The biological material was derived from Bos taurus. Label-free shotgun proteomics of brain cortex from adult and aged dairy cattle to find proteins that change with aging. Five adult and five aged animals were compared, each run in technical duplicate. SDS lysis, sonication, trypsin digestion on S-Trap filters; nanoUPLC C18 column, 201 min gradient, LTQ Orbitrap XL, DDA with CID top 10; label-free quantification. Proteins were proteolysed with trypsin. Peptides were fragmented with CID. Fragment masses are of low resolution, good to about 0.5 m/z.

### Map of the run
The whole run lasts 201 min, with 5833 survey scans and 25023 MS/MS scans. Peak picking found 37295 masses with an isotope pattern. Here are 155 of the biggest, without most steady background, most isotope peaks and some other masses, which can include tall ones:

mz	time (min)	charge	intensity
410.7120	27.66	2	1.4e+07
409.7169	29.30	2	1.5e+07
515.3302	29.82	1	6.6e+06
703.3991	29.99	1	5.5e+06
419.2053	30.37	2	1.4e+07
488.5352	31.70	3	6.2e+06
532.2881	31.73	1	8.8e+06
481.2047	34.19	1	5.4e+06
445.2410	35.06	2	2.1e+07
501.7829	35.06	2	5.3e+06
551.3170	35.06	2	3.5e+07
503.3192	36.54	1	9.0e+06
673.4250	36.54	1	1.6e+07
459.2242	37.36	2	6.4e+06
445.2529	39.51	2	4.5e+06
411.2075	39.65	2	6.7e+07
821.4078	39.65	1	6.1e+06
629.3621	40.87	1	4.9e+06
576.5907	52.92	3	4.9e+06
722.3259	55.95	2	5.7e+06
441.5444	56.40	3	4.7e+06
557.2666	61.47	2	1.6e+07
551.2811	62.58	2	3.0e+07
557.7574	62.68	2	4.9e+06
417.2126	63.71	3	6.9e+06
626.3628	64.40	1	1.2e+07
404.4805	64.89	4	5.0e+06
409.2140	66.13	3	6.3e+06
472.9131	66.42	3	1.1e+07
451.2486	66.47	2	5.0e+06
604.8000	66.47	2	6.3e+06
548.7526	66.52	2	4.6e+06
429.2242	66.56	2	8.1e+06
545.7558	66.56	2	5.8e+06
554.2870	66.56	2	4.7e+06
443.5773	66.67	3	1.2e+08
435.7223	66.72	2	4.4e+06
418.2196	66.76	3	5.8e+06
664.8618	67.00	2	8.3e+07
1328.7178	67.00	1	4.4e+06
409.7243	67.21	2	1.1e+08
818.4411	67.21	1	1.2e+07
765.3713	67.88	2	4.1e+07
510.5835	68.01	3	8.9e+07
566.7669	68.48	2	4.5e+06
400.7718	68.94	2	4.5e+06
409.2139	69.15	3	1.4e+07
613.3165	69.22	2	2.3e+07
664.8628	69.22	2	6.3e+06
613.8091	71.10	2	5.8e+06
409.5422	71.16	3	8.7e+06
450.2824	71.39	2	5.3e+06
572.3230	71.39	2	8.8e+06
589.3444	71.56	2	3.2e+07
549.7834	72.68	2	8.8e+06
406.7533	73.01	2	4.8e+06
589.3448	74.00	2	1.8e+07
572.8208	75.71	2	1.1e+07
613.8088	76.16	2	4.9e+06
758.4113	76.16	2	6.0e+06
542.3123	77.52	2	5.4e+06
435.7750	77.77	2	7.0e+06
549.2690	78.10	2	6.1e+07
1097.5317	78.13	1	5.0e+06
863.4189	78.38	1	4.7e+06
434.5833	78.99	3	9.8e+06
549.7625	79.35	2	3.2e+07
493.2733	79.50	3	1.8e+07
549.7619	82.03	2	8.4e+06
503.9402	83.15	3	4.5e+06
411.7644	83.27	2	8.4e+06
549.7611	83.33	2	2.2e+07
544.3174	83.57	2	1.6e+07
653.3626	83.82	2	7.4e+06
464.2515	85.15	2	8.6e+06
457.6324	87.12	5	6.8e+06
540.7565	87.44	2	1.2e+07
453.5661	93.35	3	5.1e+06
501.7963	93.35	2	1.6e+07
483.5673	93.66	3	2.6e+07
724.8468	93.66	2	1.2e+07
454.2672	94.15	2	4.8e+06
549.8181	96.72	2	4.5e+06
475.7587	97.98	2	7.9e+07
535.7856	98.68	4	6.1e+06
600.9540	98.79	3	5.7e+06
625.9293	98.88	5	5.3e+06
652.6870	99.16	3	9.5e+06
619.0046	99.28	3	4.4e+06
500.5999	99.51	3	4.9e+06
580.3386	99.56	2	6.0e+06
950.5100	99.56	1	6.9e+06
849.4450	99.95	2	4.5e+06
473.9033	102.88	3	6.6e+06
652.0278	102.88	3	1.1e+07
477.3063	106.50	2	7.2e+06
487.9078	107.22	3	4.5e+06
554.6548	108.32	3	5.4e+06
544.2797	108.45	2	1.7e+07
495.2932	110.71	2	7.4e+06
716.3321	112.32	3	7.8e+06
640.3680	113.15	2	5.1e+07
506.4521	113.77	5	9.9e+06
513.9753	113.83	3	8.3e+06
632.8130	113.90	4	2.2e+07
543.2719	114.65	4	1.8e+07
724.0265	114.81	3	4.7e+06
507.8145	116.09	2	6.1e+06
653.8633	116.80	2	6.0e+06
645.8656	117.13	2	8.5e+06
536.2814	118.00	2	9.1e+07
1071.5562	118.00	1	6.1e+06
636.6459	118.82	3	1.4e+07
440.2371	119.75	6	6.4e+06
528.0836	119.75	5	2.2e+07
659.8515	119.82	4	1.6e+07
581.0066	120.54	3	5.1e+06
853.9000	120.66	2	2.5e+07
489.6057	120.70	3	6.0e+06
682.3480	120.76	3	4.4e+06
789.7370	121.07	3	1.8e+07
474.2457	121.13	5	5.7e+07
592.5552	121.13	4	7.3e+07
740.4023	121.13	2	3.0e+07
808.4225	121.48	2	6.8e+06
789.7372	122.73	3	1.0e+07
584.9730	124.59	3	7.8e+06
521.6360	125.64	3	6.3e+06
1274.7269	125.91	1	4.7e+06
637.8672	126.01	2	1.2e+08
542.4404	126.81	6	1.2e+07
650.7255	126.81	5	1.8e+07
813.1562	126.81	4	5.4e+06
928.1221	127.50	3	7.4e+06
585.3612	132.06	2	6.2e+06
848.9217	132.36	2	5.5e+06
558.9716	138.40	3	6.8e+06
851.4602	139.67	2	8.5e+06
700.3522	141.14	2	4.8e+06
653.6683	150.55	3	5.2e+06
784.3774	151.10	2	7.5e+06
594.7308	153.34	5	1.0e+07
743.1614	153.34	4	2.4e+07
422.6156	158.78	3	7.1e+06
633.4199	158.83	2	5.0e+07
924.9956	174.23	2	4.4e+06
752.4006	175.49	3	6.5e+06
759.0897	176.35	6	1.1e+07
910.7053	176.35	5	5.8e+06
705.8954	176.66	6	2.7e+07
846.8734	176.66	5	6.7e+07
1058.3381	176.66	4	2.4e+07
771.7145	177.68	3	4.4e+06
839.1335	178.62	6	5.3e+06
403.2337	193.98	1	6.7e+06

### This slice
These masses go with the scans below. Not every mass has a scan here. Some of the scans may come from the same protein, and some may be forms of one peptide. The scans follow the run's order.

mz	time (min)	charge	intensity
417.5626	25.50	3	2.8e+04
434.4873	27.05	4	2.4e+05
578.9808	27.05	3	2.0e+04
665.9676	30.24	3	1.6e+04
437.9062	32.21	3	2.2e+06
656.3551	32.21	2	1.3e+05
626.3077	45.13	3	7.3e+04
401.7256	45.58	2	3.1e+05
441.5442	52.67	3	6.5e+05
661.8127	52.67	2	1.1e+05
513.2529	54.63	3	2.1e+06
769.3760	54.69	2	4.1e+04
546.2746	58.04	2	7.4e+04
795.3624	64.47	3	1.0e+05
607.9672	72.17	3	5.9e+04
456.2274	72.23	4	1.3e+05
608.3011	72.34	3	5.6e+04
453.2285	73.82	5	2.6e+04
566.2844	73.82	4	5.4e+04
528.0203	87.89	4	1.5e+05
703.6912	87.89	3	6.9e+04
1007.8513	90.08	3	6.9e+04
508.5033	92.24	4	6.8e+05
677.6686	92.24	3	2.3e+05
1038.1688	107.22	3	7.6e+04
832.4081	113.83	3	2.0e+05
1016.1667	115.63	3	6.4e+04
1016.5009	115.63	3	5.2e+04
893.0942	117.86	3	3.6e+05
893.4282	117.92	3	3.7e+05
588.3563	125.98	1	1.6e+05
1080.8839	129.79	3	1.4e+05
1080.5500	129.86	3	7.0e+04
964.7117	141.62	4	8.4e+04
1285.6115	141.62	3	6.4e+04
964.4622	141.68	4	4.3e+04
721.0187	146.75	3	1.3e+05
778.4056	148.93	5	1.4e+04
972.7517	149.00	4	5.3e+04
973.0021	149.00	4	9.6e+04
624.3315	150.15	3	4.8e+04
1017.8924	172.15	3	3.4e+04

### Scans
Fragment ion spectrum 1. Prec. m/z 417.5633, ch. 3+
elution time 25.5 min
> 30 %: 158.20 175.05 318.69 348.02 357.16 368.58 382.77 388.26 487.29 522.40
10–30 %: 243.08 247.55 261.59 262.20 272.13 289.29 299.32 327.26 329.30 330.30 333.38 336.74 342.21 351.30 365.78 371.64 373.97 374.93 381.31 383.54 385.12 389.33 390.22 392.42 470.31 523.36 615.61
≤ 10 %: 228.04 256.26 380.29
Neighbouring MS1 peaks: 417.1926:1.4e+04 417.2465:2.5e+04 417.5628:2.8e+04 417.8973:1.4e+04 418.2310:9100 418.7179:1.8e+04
Likeliest peptide: RVEHNQVVNR [confident, 99%]
Source protein: Thymopoietin (TMPO, F1MSQ9)
Ions assigned:
- b6++, 382.77
- y3, 388.26
- y4, 487.29
- b4, 522.40
- b5++, 318.69
- a3, 357.16
- y1, 175.05
- b3, 385.12
- y4-NH3, 470.31
- b4 isotope, 523.36
- y3 isotope, 389.33
- y2, 289.29
- y2-NH3, 272.13
- b2, 256.26

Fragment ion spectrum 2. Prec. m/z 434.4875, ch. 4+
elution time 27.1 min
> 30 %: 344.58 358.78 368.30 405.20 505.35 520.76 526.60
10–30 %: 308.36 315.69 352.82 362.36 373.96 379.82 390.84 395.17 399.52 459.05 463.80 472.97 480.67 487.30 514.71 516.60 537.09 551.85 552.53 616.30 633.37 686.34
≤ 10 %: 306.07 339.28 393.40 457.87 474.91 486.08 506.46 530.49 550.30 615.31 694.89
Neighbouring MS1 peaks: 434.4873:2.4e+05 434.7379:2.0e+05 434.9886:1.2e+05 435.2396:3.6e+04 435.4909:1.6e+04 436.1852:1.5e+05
Likeliest peptide: SAHKGLKGHDAQGTLSK [confident, 99%]
Source protein: Myelin basic protein (MBP, P02687)
Ions assigned:
- b11+++, 368.30
- y15+++, 526.60
- y5, 505.35
- b10+++, 344.58
- y6-NH3 or b12++, 616.30
- y6, 633.37
- b11++, 551.85
- b10++, 516.60
- b9++, 459.05
- y5-H2O, 487.30
- y5 isotope, 506.46
- b14++, 694.89

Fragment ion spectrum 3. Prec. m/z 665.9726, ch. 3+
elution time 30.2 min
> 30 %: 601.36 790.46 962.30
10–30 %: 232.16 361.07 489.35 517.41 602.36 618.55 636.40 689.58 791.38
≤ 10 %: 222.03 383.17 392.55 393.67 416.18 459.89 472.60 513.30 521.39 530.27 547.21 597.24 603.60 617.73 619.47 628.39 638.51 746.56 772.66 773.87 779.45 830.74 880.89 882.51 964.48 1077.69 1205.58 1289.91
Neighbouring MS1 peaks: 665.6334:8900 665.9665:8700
Likeliest peptide: RMQNDTTDNETAEKEGR as its M+1 isotope [confident, 98%]
Source protein: Caldesmon 1 (CALD1, A0AAA9TRW0)
Ions assigned:
- y5-NH3, 601.36
- y7, 790.46
- b8, 962.30
- y5-NH3 isotope, 602.36
- b12++ or y6, 689.58
- y5, 618.55
- y2, 232.16
- y7 isotope, 791.38
- y4, 489.35
- y9++, 517.41
- y3, 361.07
- y5 isotope, 619.47
- b3, 416.18
- b6, 746.56
- b15++, 882.51
- b4, 530.27
- b4-NH3, 513.30
- b10, 1205.58
- b5-NH3, 628.39

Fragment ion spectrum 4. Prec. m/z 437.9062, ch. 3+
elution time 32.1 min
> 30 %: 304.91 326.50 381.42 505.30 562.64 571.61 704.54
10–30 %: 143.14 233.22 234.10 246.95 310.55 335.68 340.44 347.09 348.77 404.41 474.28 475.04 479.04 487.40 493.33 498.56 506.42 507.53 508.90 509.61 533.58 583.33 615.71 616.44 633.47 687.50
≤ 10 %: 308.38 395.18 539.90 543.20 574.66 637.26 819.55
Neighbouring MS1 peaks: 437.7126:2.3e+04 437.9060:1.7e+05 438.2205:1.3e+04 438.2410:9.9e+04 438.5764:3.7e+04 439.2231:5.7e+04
Compared with scan 2, the neutral mass is about 423.22 Da lighter. Recurring here: that scan's y5 and y6. Moved by the same mass, divided by the ion's charge: scan 2's b10++ to 304.91 (b6++ here), b11++ to 340.44 (b7++ here).
Likeliest peptide: GLKGHDAQGTLSK [confident, 99%]
Source protein: Myelin basic protein (MBP, P02687)
Ions assigned:
- y11++, 571.61
- b6++, 304.91
- y5, 505.30
- y11+++, 381.42
- y7, 704.54
- y10++, 507.53
- y6, 633.47
- b8++, 404.41
- b7++, 340.44
- a2, 143.14
- b5, 493.33
- y2, 234.10
- b10-H2O++, 474.28
- y5 isotope, 506.42
- y3, 347.09
- y5-H2O, 487.40
- y9++, 479.04
- b12++, 583.33
- b11++, 539.90
- y8, 819.55

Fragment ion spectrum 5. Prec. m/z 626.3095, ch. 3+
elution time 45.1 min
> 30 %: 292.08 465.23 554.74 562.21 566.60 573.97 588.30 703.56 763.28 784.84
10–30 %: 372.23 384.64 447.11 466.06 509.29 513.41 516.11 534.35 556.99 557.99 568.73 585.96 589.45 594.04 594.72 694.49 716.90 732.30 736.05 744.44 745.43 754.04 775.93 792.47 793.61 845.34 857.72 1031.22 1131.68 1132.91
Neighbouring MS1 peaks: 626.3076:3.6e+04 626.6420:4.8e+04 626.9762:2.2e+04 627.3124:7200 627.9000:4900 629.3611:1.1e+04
Likeliest peptide: DGHHAARTTHYGSLPQK as its M+1 isotope [tentative, 40%]
Source protein: Myelin basic protein (MBP, P02687), if the peptide is right
Ions assigned:
- y10++, 566.60
- y8++, 465.23
- b3-H2O, 292.08
- y7, 792.47
- y15+++, 568.73
- y3, 372.23
- y10, 1131.68
- y9++, 516.11
- b4, 447.11

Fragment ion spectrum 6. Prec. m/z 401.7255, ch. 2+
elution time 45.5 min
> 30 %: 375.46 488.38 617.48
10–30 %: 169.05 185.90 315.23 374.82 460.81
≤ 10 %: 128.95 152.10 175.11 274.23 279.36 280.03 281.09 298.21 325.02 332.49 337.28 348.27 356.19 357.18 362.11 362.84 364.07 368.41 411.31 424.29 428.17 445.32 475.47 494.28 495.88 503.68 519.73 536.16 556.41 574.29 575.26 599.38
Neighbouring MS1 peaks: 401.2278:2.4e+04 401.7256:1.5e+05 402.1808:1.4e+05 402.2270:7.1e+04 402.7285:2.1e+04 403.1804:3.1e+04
Likeliest peptide: GQEITVR [confident, 99%]
Source protein: Collagen alpha-1(XII) chain (COL12A1, F1N401)
Ions assigned:
- y5, 617.48
- y3, 375.46
- y4, 488.38
- b2, 185.90
- b3, 315.23
- b2-NH3, 169.05
- b3-NH3, 298.21
- y2, 274.23
- y1, 175.11
- b4, 428.17
- b4-NH3, 411.31
- y5-H2O, 599.38
- y3-H2O, 357.18

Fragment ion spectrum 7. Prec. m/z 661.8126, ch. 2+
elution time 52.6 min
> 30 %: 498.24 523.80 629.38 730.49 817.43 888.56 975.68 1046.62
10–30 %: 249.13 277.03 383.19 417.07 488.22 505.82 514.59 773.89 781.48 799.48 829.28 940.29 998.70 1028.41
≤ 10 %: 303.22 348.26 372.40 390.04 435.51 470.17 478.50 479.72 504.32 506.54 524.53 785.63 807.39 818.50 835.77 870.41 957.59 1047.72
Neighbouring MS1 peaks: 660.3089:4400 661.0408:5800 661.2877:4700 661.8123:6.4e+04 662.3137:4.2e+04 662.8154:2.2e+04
Likeliest peptide: YLASASTMDHAR [confident, 99%]
Source protein: Myelin basic protein (MBP, P02687)
Ions assigned:
- y7, 817.43
- y10, 1046.62
- y4, 498.24
- y5, 629.38
- y10++, 523.80
- y9, 975.68
- y8, 888.56
- y6, 730.49
- a2, 249.13
- y3, 383.19
- b2, 277.03
- y7-H2O, 799.48
- b9, 940.29
- b5-H2O or y9++, 488.22
- b4, 435.51
- y7 isotope, 818.50
- b3, 348.26
- b8-H2O, 807.39
- y8-H2O, 870.41
- y10 isotope, 1047.72
- y9-H2O, 957.59
- b5, 506.54
- a5, 478.50

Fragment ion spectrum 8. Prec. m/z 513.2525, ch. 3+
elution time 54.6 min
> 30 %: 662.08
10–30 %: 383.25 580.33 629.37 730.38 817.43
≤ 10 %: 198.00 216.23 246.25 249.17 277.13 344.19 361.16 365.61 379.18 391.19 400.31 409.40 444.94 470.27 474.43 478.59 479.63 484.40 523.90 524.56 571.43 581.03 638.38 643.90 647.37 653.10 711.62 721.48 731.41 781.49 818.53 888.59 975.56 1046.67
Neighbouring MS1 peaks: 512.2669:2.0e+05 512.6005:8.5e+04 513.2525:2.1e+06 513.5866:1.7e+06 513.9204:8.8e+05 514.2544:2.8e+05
Against scan 7, this peptide measures about 215.13 Da heavier. Shared peaks include that scan's y3, y5, y6, y7, y8, y9, y10 and y10++. Moved by the same mass: that scan's b5 to 721.48 (b7 here).
Likeliest peptide: SKYLASASTMDHAR [confident, 99%]
Source protein: Myelin basic protein (MBP, P02687)
Ions assigned:
- y12++, 662.08
- y11++, 580.33
- y3, 383.25
- y7, 817.43
- y5, 629.37
- y6, 730.38
- y10++, 523.90
- b3, 379.18
- y7++, 409.40
- b2, 216.23
- y9, 975.56
- y10, 1046.67
- y11-H2O++, 571.43
- y7 isotope, 818.53
- y8++, 444.94
- y6 isotope, 731.41
- b4-H2O, 474.43
- y2, 246.25
- y8, 888.59
- y7-H2O++, 400.31
- b7, 721.48

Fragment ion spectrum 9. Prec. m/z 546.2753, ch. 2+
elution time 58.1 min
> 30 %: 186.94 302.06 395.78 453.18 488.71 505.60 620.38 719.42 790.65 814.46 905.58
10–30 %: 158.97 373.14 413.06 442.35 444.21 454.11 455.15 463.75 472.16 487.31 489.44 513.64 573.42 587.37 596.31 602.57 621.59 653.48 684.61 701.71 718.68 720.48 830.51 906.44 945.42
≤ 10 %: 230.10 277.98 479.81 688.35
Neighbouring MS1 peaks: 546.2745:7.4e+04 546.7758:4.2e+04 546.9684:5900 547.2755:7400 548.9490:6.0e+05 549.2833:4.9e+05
Likeliest peptide: DADAVDKVMK [confident, 99%]
Source protein: Protein S100-A1 (S100A1, P02639)
Ions assigned:
- y8++, 453.18
- y9++, 488.71
- y5, 620.38
- y6, 719.42
- y7, 790.65
- y4, 505.60
- y8, 905.58
- b3, 302.06
- b2, 186.94
- b8, 814.46
- y7++, 395.78
- b4, 373.14
- b6, 587.37
- y6 isotope, 720.48
- b5, 472.16
- a5 or y8-H2O++, 444.21
- y4-H2O, 487.31
- a2, 158.97
- y8 isotope, 906.44
- b9, 945.42
- y2, 277.98

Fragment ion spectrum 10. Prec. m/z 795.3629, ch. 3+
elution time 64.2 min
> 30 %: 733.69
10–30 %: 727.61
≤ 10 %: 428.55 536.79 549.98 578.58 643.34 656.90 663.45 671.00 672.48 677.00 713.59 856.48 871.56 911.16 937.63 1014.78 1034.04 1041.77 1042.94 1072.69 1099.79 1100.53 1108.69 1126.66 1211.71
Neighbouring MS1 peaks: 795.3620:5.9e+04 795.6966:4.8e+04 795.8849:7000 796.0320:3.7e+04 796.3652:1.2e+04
Likeliest peptide: GEP[Oxidation]GPGGRP[Oxidation]GFP[Oxidation]GTP[Oxidation]GMQGPQGER [doubtful, 25%] / GEP[Oxidation]GP[Oxidation]GGRPGFP[Oxidation]GTP[Oxidation]GMQGPQGER [doubtful, 10%]
Localization is not certain.
Source protein: Collagen alpha-1(XII) chain (COL12A1, F1N401), if the peptide is right
Ions assigned (best match):
- y22+++, 733.69
- y22-H2O+++, 727.61
- y10++, 536.79
- y22++, 1099.79
- y20++, 1014.78
- y20+++, 677.00
- y10, 1072.69
- y13++, 672.48
- y6, 643.34
- b13, 1211.71

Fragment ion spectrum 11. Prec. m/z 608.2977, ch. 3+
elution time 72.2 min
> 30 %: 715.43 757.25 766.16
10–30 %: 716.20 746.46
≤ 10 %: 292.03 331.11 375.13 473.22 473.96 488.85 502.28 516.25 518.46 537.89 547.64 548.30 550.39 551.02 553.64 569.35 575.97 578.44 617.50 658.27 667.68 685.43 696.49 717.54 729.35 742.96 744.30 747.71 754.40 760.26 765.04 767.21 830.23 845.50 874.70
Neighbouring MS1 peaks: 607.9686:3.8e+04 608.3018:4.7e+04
Likeliest peptide: YKTPEEEAKEVEVDR as its M+1 isotope [confident, 99%]
Source protein: Collagen alpha-1(XII) chain (COL12A1, F1N401)
Ions assigned:
- y13++, 766.16
- y12++, 715.43
- y13-H2O++, 757.25
- y6, 746.46
- y8++ or b4-NH3, 473.22
- b2, 292.03
- y14++, 830.23
- y4, 518.46
- y5, 617.50
- y9++, 537.89
- b12++, 717.54
- y7, 874.70

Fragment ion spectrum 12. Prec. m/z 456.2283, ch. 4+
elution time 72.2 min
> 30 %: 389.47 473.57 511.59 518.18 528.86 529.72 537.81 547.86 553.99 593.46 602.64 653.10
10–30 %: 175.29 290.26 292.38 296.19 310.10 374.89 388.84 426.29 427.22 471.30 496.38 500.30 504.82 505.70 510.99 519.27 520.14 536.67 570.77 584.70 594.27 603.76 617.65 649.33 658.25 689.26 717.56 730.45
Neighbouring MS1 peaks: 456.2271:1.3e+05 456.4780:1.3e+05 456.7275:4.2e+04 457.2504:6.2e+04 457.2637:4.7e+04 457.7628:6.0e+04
Likeliest peptide: YKTPEEEAKEVEVDR [confident, 99%]
Source protein: Collagen alpha-1(XII) chain (COL12A1, F1N401)
Ions assigned:
- y10++, 602.64
- y3, 389.47
- y14+++, 553.99
- y8++, 473.57
- y9++, 537.81
- b11++, 653.10
- y4, 518.18
- y2, 290.26
- y5, 617.65
- b2, 292.38
- y1, 175.29
- b12++, 717.56
- b6++, 374.89
- b6-H2O, 730.45
- y4 isotope, 519.27

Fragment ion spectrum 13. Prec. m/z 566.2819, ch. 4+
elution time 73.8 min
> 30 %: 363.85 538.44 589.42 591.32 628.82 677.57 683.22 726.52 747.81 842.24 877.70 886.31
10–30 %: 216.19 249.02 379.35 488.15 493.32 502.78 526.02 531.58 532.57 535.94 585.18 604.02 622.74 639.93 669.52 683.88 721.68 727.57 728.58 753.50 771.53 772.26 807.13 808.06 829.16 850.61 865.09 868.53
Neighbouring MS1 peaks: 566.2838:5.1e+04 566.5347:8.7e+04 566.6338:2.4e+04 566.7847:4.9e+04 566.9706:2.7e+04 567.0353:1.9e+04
Compared with scan 8, this peptide measures about 724.36 Da heavier. Recurring here: that scan's b2, b3 and b7. Moved by the same mass, divided by the ion's charge: that scan's y7++ to 771.53 (y13++ here), y8++ to 807.13 (y14++ here), y10++ to 886.31 (y16++ here).
Likeliest peptide: SKYLASASTM[Oxidation]DHAR[Deamidated]HGFLPR [fairly confident, 85%]
Source protein: Myelin basic protein (MBP, P02687)
Ions assigned:
- y6++, 363.85
- y16++, 886.31
- y6, 726.52
- y18+++, 683.22
- y17+++, 628.82
- y5, 589.42
- y14+++, 538.44
- y11++, 677.57
- y16+++, 591.32
- y4, 532.57
- y15++, 850.61
- y10++, 604.02
- y13++, 771.53
- b7, 721.68
- y6 isotope, 727.57
- b3, 379.35
- y14++, 807.13
- b2, 216.19

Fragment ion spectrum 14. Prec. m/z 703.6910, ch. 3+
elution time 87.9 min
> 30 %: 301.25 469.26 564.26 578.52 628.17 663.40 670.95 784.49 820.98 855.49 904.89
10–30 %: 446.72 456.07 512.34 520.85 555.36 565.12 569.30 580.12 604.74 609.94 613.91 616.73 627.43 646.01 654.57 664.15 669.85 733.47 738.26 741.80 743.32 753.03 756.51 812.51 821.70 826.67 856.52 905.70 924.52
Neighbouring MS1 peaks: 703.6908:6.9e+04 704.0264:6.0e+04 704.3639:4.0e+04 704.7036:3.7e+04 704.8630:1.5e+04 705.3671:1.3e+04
Likeliest peptide: LRDVTHSTMNVAWEPAPGK [fairly confident, 90%]
Source protein: Collagen alpha-1(XII) chain (COL12A1, F1N401)
Ions assigned:
- b11++, 628.17
- b10++, 578.52
- b12++, 663.40
- y8, 855.49
- b16++, 904.89
- b14++, 820.98
- y7, 784.49
- y3, 301.25
- y5, 469.26
- b13++, 756.51
- b12-H2O++, 654.57
- y8 isotope, 856.52
- b8++, 456.07
- b9-H2O++, 512.34

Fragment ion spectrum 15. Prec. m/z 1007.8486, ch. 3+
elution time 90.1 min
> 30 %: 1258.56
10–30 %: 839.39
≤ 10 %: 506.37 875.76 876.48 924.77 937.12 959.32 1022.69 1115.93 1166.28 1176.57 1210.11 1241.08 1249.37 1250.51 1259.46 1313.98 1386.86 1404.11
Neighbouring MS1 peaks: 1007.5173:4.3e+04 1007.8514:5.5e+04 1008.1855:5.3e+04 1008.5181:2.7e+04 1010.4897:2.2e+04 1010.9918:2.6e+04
Likeliest peptide: ITYQPSTGEGNEQTTTIGGRQN[Deamidated]SVLLQK [doubtful, 25%] / ITYQPSTGEGN[Deamidated]EQTTTIGGRQNSVLLQK [doubtful, 20%] / ITYQPSTGEGNEQTTTIGGRQ[Deamidated]NSVLLQK [doubtful, 15%] / ITYQPSTGEGNEQTTTIGGRQNSVLLQ[Deamidated]K [doubtful, 15%]
Localization is not certain.
Source protein: Collagen alpha-1(XII) chain (COL12A1, F1N401), if the peptide is right
Ions assigned (best match):
- y24++, 1258.56
- y24+++, 839.39
- y21++, 1115.93
- y26++, 1404.11
- y23++, 1210.11

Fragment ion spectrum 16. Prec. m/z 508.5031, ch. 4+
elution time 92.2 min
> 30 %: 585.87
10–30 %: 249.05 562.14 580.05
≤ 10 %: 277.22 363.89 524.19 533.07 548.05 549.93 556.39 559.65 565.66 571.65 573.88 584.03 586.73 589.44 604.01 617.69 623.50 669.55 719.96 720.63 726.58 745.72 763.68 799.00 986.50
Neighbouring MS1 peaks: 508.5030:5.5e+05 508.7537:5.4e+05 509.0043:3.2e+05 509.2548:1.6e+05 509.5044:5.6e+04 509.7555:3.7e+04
Likeliest peptide: YLASASTMDHAR[Deamidated]HGFLPR [fairly confident, 90%]
Source protein: Myelin basic protein (MBP, P02687)
Ions assigned:
- y16+++, 585.87
- y16-H2O+++ or y16-NH3+++, 580.05
- y15+++, 562.14
- a2, 249.05
- y6++, 363.89
- y14+++, 533.07
- y17+++, 623.50
- b2, 277.22
- y13++, 763.68
- y11++, 669.55
- y6, 726.58

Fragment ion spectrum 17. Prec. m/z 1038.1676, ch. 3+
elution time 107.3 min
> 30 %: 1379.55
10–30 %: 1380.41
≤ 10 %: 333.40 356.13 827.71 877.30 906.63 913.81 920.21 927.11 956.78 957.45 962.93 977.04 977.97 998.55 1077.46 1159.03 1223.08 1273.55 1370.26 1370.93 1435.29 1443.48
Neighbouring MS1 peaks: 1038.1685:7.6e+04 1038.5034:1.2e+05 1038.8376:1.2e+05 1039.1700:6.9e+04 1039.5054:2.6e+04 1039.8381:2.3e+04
Likeliest peptide: NLQPDTQYTVTVVPVYSEGDGGRTSDTGR [fairly confident, 90%]
Source protein: Collagen alpha-1(XII) chain (COL12A1, F1N401)
Ions assigned:
- y26++, 1379.55
- y17++, 877.30
- y22++, 1159.03
- y27+++, 962.93
- y16++, 827.71
- y24++, 1273.55
- y19++, 977.04
- y21++, 1077.46
- y26+++, 920.21
- y26-H2O++, 1370.26
- y3, 333.40
- y9, 906.63

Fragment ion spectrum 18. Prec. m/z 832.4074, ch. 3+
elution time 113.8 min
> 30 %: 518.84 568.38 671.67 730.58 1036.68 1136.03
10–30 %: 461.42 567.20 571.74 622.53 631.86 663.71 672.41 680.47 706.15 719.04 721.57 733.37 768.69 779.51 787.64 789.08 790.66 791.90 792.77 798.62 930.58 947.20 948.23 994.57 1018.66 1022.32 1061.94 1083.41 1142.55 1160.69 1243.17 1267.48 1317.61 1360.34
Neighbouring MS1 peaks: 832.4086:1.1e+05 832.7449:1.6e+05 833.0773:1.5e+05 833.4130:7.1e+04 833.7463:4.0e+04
Likeliest peptide: NLQPDTQYTVTVVPVYSEGDGGR [fairly confident, 90%]
Source protein: Collagen alpha-1(XII) chain (COL12A1, F1N401)
Ions assigned:
- y10, 1036.68
- b13++, 730.58
- y10++, 518.84
- b5 or y11++, 568.38
- b13-H2O++, 721.57
- b11-H2O++, 622.53
- y15++, 768.69
- b10, 1160.69
- y19++, 1022.32
- y5, 461.42

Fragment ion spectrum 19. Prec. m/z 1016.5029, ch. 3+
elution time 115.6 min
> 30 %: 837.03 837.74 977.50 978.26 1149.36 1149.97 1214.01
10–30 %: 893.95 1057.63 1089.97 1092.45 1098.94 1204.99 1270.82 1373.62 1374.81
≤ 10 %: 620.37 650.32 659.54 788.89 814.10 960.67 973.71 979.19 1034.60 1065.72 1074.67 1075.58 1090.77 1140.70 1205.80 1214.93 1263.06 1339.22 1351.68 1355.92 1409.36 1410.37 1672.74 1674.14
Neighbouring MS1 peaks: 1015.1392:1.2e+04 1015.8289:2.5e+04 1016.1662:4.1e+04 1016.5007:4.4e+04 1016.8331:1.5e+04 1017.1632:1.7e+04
Likeliest peptide: EVDYLETQNPALPC[Carbamidomethyl]VEVDEKVTGGPGTK as its M+2 isotope [fairly confident, 90%]
Source protein: Olfactomedin-like protein 3 (OLFML3, Q0VCP3)
Ions assigned:
- b8, 978.26
- y16++, 837.03
- y23++, 1214.01
- y19++, 977.50
- y22++, 1149.36
- y23-H2O++ or y23-NH3++, 1204.99
- y17++, 893.95
- y21-NH3++ or y21-H2O++, 1089.97
- b12, 1373.62
- b12 isotope, 1374.81
- y21++, 1098.94
- b9, 1092.45
- y26++, 1409.36
- y10, 973.71
- y16, 1672.74
- b8 isotope, 979.19
- y25++, 1351.68
- y20++, 1034.60
- b5, 620.37

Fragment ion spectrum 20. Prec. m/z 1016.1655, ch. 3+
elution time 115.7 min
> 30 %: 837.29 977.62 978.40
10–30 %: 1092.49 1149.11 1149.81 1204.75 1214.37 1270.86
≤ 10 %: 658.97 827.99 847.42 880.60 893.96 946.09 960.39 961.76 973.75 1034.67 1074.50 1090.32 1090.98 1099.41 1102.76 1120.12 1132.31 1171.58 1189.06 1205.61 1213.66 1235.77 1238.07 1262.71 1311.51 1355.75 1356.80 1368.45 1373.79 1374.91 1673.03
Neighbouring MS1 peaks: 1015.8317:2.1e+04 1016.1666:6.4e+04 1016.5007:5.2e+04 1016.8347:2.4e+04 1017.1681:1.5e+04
Likeliest peptide: EVDYLETQNPALPC[Carbamidomethyl]VEVDEKVTGGPGTK as its M+1 isotope [fairly confident, 90%]
Source protein: Olfactomedin-like protein 3 (OLFML3, Q0VCP3)
Ions assigned:
- y16++, 837.29
- y19++, 977.62
- y22++, 1149.11
- y23-H2O++, 1204.75
- b9, 1092.49
- b12, 1373.79
- b12 isotope, 1374.91
- b12-H2O, 1355.75
- y23++, 1213.66
- b12-H2O isotope, 1356.80
- y20++, 1034.67
- b8-H2O, 960.39
- y13++, 658.97
- y16, 1673.03
- y10, 973.75
- y16-H2O++, 827.99
- b10-H2O, 1171.58
- b9-H2O, 1074.50

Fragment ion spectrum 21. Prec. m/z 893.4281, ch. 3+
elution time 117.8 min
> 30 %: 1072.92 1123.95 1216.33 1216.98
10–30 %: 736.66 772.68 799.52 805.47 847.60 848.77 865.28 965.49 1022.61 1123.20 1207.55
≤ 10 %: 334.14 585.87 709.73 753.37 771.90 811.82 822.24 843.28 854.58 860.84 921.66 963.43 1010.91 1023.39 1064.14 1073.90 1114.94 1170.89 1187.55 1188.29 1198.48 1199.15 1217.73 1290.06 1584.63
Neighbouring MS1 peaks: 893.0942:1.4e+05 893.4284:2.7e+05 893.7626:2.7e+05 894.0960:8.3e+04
Likeliest peptide: VFGETTNSLSVAWDHADGPVQQ[Deamidated]YR [tentative, 40%] / VFGETTNSLSVAWDHADGPVQ[Deamidated]QYR [doubtful, 35%] / VFGETTN[Deamidated]SLSVAWDHADGPVQQYR [doubtful, 5%]
Localization is not certain.
Source protein: Collagen alpha-1(XII) chain (COL12A1, F1N401)
Ions assigned (best match):
- y22++, 1216.98
- y20++, 1123.95
- y19++, 1072.92
- y18++, 1022.61
- y15++, 865.28
- y12++, 736.66
- y22-H2O++, 1207.55
- y17++, 965.49
- y22-H2O+++, 805.47
- y13++, 772.68
- y20-H2O++ or y20-NH3++, 1114.94
- y21++, 1188.29
- y14++, 822.24
- y8, 963.43
- y19-H2O++, 1064.14
- y23++, 1290.06

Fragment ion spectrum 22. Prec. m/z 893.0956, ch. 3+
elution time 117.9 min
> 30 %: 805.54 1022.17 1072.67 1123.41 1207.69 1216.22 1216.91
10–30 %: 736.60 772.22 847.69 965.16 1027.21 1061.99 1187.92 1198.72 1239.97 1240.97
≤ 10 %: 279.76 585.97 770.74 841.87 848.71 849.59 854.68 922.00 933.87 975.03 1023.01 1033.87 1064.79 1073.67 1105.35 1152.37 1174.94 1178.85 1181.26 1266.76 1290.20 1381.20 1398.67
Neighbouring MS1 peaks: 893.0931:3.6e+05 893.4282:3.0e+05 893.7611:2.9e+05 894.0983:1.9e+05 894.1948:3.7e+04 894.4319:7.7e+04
Likeliest peptide: VFGETTNSLSVAWDHADGPVQQYR [fairly confident, 90%]
Source protein: Collagen alpha-1(XII) chain (COL12A1, F1N401)
Ions assigned:
- y22++, 1216.22
- y20++, 1123.41
- y18++, 1022.17
- y19++, 1072.67
- y21++, 1187.92
- y17++, 965.16
- y7, 847.69
- y12++, 736.60
- y13++, 772.22
- y21-H2O++ or y21-NH3++, 1178.85
- b16-H2O++, 849.59
- y7 isotope, 848.71
- y10++, 585.97

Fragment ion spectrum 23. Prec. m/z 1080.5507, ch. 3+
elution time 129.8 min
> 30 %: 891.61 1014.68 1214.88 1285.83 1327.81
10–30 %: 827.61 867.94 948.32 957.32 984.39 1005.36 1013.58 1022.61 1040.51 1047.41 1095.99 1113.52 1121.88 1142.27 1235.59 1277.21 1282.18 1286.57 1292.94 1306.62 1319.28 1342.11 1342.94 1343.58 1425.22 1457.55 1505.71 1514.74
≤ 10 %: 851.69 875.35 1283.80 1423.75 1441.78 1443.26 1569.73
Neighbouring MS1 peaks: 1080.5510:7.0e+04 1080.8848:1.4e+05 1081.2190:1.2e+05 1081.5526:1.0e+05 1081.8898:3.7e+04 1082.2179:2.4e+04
Likeliest peptide: IVDDLTNNLC[Carbamidomethyl]NSVKGPGDLEAPSNLVLSER [fairly confident, 90%]
Source protein: Collagen alpha-1(XII) chain (COL12A1, F1N401)
Ions assigned:
- y9, 1014.68
- y17++, 891.61
- y11, 1214.88
- y12, 1327.81
- y21++, 1121.88
- y16++, 827.61
- y25++, 1342.94
- b19++, 1013.58
- b25++, 1319.28
- y23++, 1235.59
- b18++, 957.32
- b27++, 1425.22
- b13-NH3, 1441.78

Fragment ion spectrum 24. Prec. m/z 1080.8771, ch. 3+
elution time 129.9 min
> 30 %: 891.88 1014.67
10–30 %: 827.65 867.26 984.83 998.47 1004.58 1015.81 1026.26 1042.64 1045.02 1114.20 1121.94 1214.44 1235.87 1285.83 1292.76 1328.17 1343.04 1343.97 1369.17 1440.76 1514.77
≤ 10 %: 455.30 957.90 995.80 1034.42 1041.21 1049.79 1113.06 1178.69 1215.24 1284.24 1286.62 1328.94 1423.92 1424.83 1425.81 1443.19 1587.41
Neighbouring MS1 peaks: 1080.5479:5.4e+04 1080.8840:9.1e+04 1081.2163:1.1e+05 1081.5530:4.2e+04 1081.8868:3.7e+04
Relative to scan 23, this peptide measures about 0.98 Da heavier. The peaks in common include that scan's y9, y16++, y17++ and y23++.
Likeliest peptide: IVDDLTNNLC[Carbamidomethyl]N[Deamidated]SVKGPGDLEAPSNLVLSER [tentative, 60%]
Source protein: Collagen alpha-1(XII) chain (COL12A1, F1N401), if the peptide is right
Ions assigned:
- y9, 1014.67
- y17++, 891.88
- y24++, 1292.76
- y9 isotope, 1015.81
- b21++, 1114.20
- y23++, 1235.87
- b9, 998.47
- y16++, 827.65
- y28++, 1514.77
- y19++, 984.83
- b26++, 1369.17
- b18++, 957.90
- y13-H2O, 1424.83
- y22++, 1178.69
- y21-H2O++, 1113.06

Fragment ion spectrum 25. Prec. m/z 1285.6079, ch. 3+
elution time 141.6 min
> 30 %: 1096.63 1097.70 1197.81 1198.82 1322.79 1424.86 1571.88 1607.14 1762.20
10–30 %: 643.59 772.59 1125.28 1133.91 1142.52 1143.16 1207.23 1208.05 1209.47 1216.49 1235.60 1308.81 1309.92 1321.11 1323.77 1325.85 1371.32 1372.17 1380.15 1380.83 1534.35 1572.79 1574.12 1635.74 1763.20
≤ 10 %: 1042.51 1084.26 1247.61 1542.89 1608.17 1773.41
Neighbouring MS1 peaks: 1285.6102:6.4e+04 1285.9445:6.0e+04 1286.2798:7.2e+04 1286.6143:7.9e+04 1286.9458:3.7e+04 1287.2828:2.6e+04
Likeliest peptide: GSETSHC[Carbamidomethyl]FTDLSPETDYGVTVFVQTPNLEGPGVSVK [fairly confident, 90%]
Source protein: Collagen alpha-1(XII) chain (COL12A1, F1N401)
Ions assigned:
- y11, 1096.63
- y12, 1197.81
- b33++, 1762.20
- y15, 1571.88
- y11 isotope, 1097.70
- y12 isotope, 1198.82
- b29++, 1607.14
- b12, 1322.79
- y14, 1424.86
- b25-H2O++, 1371.32
- b11, 1235.60
- y7, 643.59
- b22++, 1216.49
- b21++, 1142.52
- y13-NH3, 1308.81
- b22-H2O++, 1207.23
- y15 isotope, 1572.79
- b12 isotope, 1323.77
- y13, 1325.85
- y13-NH3 isotope, 1309.92
- b25++, 1380.15
- y8, 772.59
- b20-H2O++, 1084.26
- b19++, 1042.51

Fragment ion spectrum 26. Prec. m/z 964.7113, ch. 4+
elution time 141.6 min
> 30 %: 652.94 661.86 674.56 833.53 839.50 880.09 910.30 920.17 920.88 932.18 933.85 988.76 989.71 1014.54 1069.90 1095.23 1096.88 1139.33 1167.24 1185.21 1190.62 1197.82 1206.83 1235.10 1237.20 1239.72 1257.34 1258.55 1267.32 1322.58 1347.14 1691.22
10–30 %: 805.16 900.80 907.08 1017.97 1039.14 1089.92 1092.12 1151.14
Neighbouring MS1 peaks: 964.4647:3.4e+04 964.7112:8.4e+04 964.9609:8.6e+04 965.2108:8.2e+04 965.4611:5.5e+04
Likeliest peptide: GSETSHC[Carbamidomethyl]FTDLSPETDYGVTVFVQTPNLEGPGVSVK as its M+1 isotope [tentative, 60%]
Source protein: Collagen alpha-1(XII) chain (COL12A1, F1N401), if the peptide is right
Ions assigned:
- y11, 1096.88
- b12, 1322.58
- y24++, 1267.32
- b12++, 661.86
- y12, 1197.82

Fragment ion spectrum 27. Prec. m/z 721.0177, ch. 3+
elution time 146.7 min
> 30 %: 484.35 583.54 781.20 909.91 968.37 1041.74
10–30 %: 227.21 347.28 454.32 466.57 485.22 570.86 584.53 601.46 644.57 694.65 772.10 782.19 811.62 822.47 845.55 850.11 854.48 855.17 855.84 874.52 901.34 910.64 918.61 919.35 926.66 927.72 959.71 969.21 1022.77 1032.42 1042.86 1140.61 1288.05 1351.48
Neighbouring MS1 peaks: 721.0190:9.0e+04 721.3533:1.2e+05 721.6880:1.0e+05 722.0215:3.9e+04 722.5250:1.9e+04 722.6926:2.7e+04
Likeliest peptide: PEVQFSWFVDDVEVHTAR [confident, 99%]
Source protein: Ig-like domain-containing protein (A0AAA9T0J6)
Ions assigned:
- y16++, 968.37
- y9, 1041.74
- y4, 484.35
- y5, 583.54
- y13++, 781.20
- y10, 1140.61
- y8, 926.66
- y7, 811.62
- y15++, 918.61
- y14++, 854.48
- y9 isotope, 1042.86
- b5, 601.46
- y13-H2O++, 772.10
- b2, 227.21
- y11++, 644.57
- y4 isotope, 485.22
- y14-H2O++, 845.55
- y8 isotope, 927.72
- y3, 347.28
- y5 isotope, 584.53
- y10++, 570.86
- b7, 874.52
- b4, 454.32

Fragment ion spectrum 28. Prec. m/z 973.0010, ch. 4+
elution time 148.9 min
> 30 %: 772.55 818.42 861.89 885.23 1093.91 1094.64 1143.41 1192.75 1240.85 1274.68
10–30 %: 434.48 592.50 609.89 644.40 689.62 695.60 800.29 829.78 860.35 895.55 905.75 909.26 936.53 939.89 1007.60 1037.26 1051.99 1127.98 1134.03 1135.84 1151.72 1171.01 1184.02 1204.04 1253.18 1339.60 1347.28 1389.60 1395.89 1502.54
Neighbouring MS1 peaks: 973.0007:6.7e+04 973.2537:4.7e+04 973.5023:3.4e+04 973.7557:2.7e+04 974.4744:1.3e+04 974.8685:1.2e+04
Likeliest peptide: STVLKDLKPETEYVVN[Deamidated]VYSVVEDEYSEPLKGTEK [leaning, 70%] / STVLKDLKPETEYVVNVYSVVEDEYSEPLKGTEK as its M+1 isotope [doubtful, 10%]
Either deamidation, or the instrument picked a heavier isotope.
Source protein: Collagen alpha-1(XII) chain (COL12A1, F1N401), if the peptide is right
Ions assigned (best match):
- y19++, 1093.91
- y22++, 1274.68
- y20++, 1143.41
- y7, 772.55
- y15++, 861.89
- b6, 644.40
- y12, 1395.89
- y4, 434.48
- y24++, 1389.60
- y10, 1151.72
- b20++, 1134.03
- y16++, 905.75
- y23++, 1339.60

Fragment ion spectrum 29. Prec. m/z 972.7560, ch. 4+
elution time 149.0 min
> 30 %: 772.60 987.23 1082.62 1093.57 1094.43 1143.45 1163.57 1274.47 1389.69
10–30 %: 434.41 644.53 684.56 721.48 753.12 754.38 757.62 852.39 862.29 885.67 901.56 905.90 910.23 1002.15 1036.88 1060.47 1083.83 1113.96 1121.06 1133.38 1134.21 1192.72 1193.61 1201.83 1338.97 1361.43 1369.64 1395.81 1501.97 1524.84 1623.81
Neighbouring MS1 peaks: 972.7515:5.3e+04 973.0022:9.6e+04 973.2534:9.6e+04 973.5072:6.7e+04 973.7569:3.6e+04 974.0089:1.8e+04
Likeliest peptide: STVLKDLKPETEYVVNVYSVVEDEYSEPLKGTEK [fairly confident, 90%]
Source protein: Collagen alpha-1(XII) chain (COL12A1, F1N401)
Ions assigned:
- y20++, 1143.45
- y7, 772.60
- y28+++, 1082.62
- y19++, 1093.57
- y22++, 1274.47
- y30+++, 1163.57
- y17++, 987.23
- b6, 644.53
- y21++, 1192.72
- b7, 757.62
- b8, 885.67
- y23++, 1338.97
- b15++, 852.39
- y26+++, 1002.15
- y12, 1395.81
- y18++, 1036.88
- y14, 1623.81
- y20-H2O++, 1134.21
- y8, 901.56
- y15++, 862.29
- b13++, 753.12
- b24++, 1369.64
- y13, 1524.84
- y4, 434.41
- b20++, 1133.38

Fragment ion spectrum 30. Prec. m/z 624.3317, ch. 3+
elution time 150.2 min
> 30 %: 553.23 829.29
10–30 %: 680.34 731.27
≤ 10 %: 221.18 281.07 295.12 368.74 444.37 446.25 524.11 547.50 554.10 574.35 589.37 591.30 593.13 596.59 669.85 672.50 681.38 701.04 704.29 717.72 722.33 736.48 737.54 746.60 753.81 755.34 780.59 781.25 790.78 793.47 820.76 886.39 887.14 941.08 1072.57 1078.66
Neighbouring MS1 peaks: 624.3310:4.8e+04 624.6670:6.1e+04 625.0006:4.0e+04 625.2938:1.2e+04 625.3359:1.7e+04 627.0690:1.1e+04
Likeliest peptide: ATAGPAGPGPGPGGGPGSVPRR as its M+1 isotope [tentative, 45%]
Source protein: Bassoon presynaptic cytomatrix protein (BSN, E1BMN9), if the peptide is right
Ions assigned:
- b9, 680.34
- y12++, 547.50
- b18++, 672.50
- b16-H2O++, 591.30
- b9 isotope, 681.38

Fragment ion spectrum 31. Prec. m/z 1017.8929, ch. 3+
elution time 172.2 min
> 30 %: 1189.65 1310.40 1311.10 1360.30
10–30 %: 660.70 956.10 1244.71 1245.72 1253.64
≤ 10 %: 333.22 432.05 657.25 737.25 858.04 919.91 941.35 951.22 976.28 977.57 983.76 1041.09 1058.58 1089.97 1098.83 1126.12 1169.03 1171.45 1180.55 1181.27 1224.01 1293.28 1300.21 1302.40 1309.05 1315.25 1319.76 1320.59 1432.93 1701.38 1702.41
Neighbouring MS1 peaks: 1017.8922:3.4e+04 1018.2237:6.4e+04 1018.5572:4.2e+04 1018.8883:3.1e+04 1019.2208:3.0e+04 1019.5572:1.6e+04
Likeliest peptide: NAFVNQPTVELHPN[Deamidated]GLPPSYTIILLFR [leaning, 70%]
Source protein: Collagen alpha-1(XII) chain (COL12A1, F1N401), if the peptide is right
Ions assigned:
- y21++, 1189.65
- y23++, 1311.10
- y24++, 1360.30
- y22++, 1253.64
- y22-H2O++, 1244.71
- y11++, 660.70
- y11, 1319.76
- y11 isotope, 1320.59
- b24++, 1309.05
- b6-NH3, 657.25
- b16-H2O++, 858.04
- y18++, 1041.09
- b24-H2O++, 1300.21
- y16++, 919.91
- b4, 432.05
- y12, 1432.93
- b3, 333.22

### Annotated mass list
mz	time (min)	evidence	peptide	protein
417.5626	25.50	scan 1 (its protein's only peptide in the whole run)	RVEHNQVVNR	TMPO (rests on one peptide)
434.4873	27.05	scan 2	SAHKGLKGHDAQGTLSK	MBP
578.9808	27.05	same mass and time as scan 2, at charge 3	SAHKGLKGHDAQGTLSK	MBP
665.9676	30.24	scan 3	RMQNDTTDNETAEKEGR as its M+1 isotope	CALD1
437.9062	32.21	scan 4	GLKGHDAQGTLSK	MBP
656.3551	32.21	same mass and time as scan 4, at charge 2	GLKGHDAQGTLSK	MBP
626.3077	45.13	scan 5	DGHHAARTTHYGSLPQK as its M+1 isotope (only a guess)	MBP, if the peptide is right
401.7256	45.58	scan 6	GQEITVR	COL12A1
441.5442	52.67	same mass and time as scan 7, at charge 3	YLASASTMDHAR	MBP
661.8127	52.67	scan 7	YLASASTMDHAR	MBP
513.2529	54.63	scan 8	SKYLASASTMDHAR	MBP
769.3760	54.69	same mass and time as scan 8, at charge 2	SKYLASASTMDHAR	MBP
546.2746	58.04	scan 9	DADAVDKVMK	S100A1
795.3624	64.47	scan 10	GEP[Oxidation]GPGGRP[Oxidation]GFP[Oxidation]GTP[Oxidation]GMQGPQGER (only a guess)	COL12A1, if the peptide is right
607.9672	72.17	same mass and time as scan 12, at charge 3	YKTPEEEAKEVEVDR	COL12A1
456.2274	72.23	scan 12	YKTPEEEAKEVEVDR	COL12A1
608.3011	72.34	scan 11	YKTPEEEAKEVEVDR as its M+1 isotope	COL12A1
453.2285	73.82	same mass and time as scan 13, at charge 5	SKYLASASTM[Oxidation]DHAR[Deamidated]HGFLPR	MBP
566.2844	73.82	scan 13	SKYLASASTM[Oxidation]DHAR[Deamidated]HGFLPR	MBP
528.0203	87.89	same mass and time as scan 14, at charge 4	LRDVTHSTMNVAWEPAPGK	COL12A1
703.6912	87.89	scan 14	LRDVTHSTMNVAWEPAPGK	COL12A1
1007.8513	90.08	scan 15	ITYQPSTGEGNEQTTTIGGRQN[Deamidated]SVLLQK (only a guess)	COL12A1, if the peptide is right
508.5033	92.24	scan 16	YLASASTMDHAR[Deamidated]HGFLPR	MBP
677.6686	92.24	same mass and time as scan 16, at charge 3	YLASASTMDHAR[Deamidated]HGFLPR	MBP
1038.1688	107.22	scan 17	NLQPDTQYTVTVVPVYSEGDGGRTSDTGR	COL12A1
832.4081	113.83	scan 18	NLQPDTQYTVTVVPVYSEGDGGR	COL12A1
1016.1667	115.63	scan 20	EVDYLETQNPALPC[Carbamidomethyl]VEVDEKVTGGPGTK as its M+1 isotope	OLFML3
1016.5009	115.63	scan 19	EVDYLETQNPALPC[Carbamidomethyl]VEVDEKVTGGPGTK as its M+2 isotope	OLFML3
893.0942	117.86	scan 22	VFGETTNSLSVAWDHADGPVQQYR	COL12A1
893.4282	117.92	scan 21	VFGETTNSLSVAWDHADGPVQQ[Deamidated]YR (site uncertain)	COL12A1
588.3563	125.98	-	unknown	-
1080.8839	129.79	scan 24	IVDDLTNNLC[Carbamidomethyl]N[Deamidated]SVKGPGDLEAPSNLVLSER (uncertain)	COL12A1, if the peptide is right
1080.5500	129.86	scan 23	IVDDLTNNLC[Carbamidomethyl]NSVKGPGDLEAPSNLVLSER	COL12A1
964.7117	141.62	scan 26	GSETSHC[Carbamidomethyl]FTDLSPETDYGVTVFVQTPNLEGPGVSVK as its M+1 isotope (uncertain)	COL12A1, if the peptide is right
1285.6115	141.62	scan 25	GSETSHC[Carbamidomethyl]FTDLSPETDYGVTVFVQTPNLEGPGVSVK	COL12A1
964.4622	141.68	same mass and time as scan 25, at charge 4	GSETSHC[Carbamidomethyl]FTDLSPETDYGVTVFVQTPNLEGPGVSVK	COL12A1
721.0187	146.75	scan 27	PEVQFSWFVDDVEVHTAR	Ig-like domain-containing protein (A0AAA9T0J6)
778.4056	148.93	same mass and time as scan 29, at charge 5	STVLKDLKPETEYVVNVYSVVEDEYSEPLKGTEK	COL12A1
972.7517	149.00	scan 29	STVLKDLKPETEYVVNVYSVVEDEYSEPLKGTEK	COL12A1
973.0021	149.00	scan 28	STVLKDLKPETEYVVN[Deamidated]VYSVVEDEYSEPLKGTEK (uncertain)	COL12A1, if the peptide is right
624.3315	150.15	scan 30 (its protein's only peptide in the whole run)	ATAGPAGPGPGPGGGPGSVPRR as its M+1 isotope (only a guess)	BSN, if the peptide is right (rests on one peptide)
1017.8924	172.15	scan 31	NAFVNQPTVELHPN[Deamidated]GLPPSYTIILLFR (uncertain)	COL12A1, if the peptide is right

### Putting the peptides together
- Scans 2, 4, 7, 8, 13 and 16: 6 peptides of Myelin basic protein (MBP, P02687). These scans cover residues 10-29 and 135-151 of its 169 residues. Scan 5 may belong here too.
- Scans 6, 11, 12, 14, 17, 18, 21, 22, 23, 25 and 29: 9 peptides of Collagen alpha-1(XII) chain (COL12A1, F1N401). These scans cover residues 1367-1396, 1438-1471, 1574-1592, 1600-1614, 1904-1932, 2035-2058 and 2247-2289 of its 3065 residues. Scans 10, 15, 24, 26, 28 and 31 may belong here too.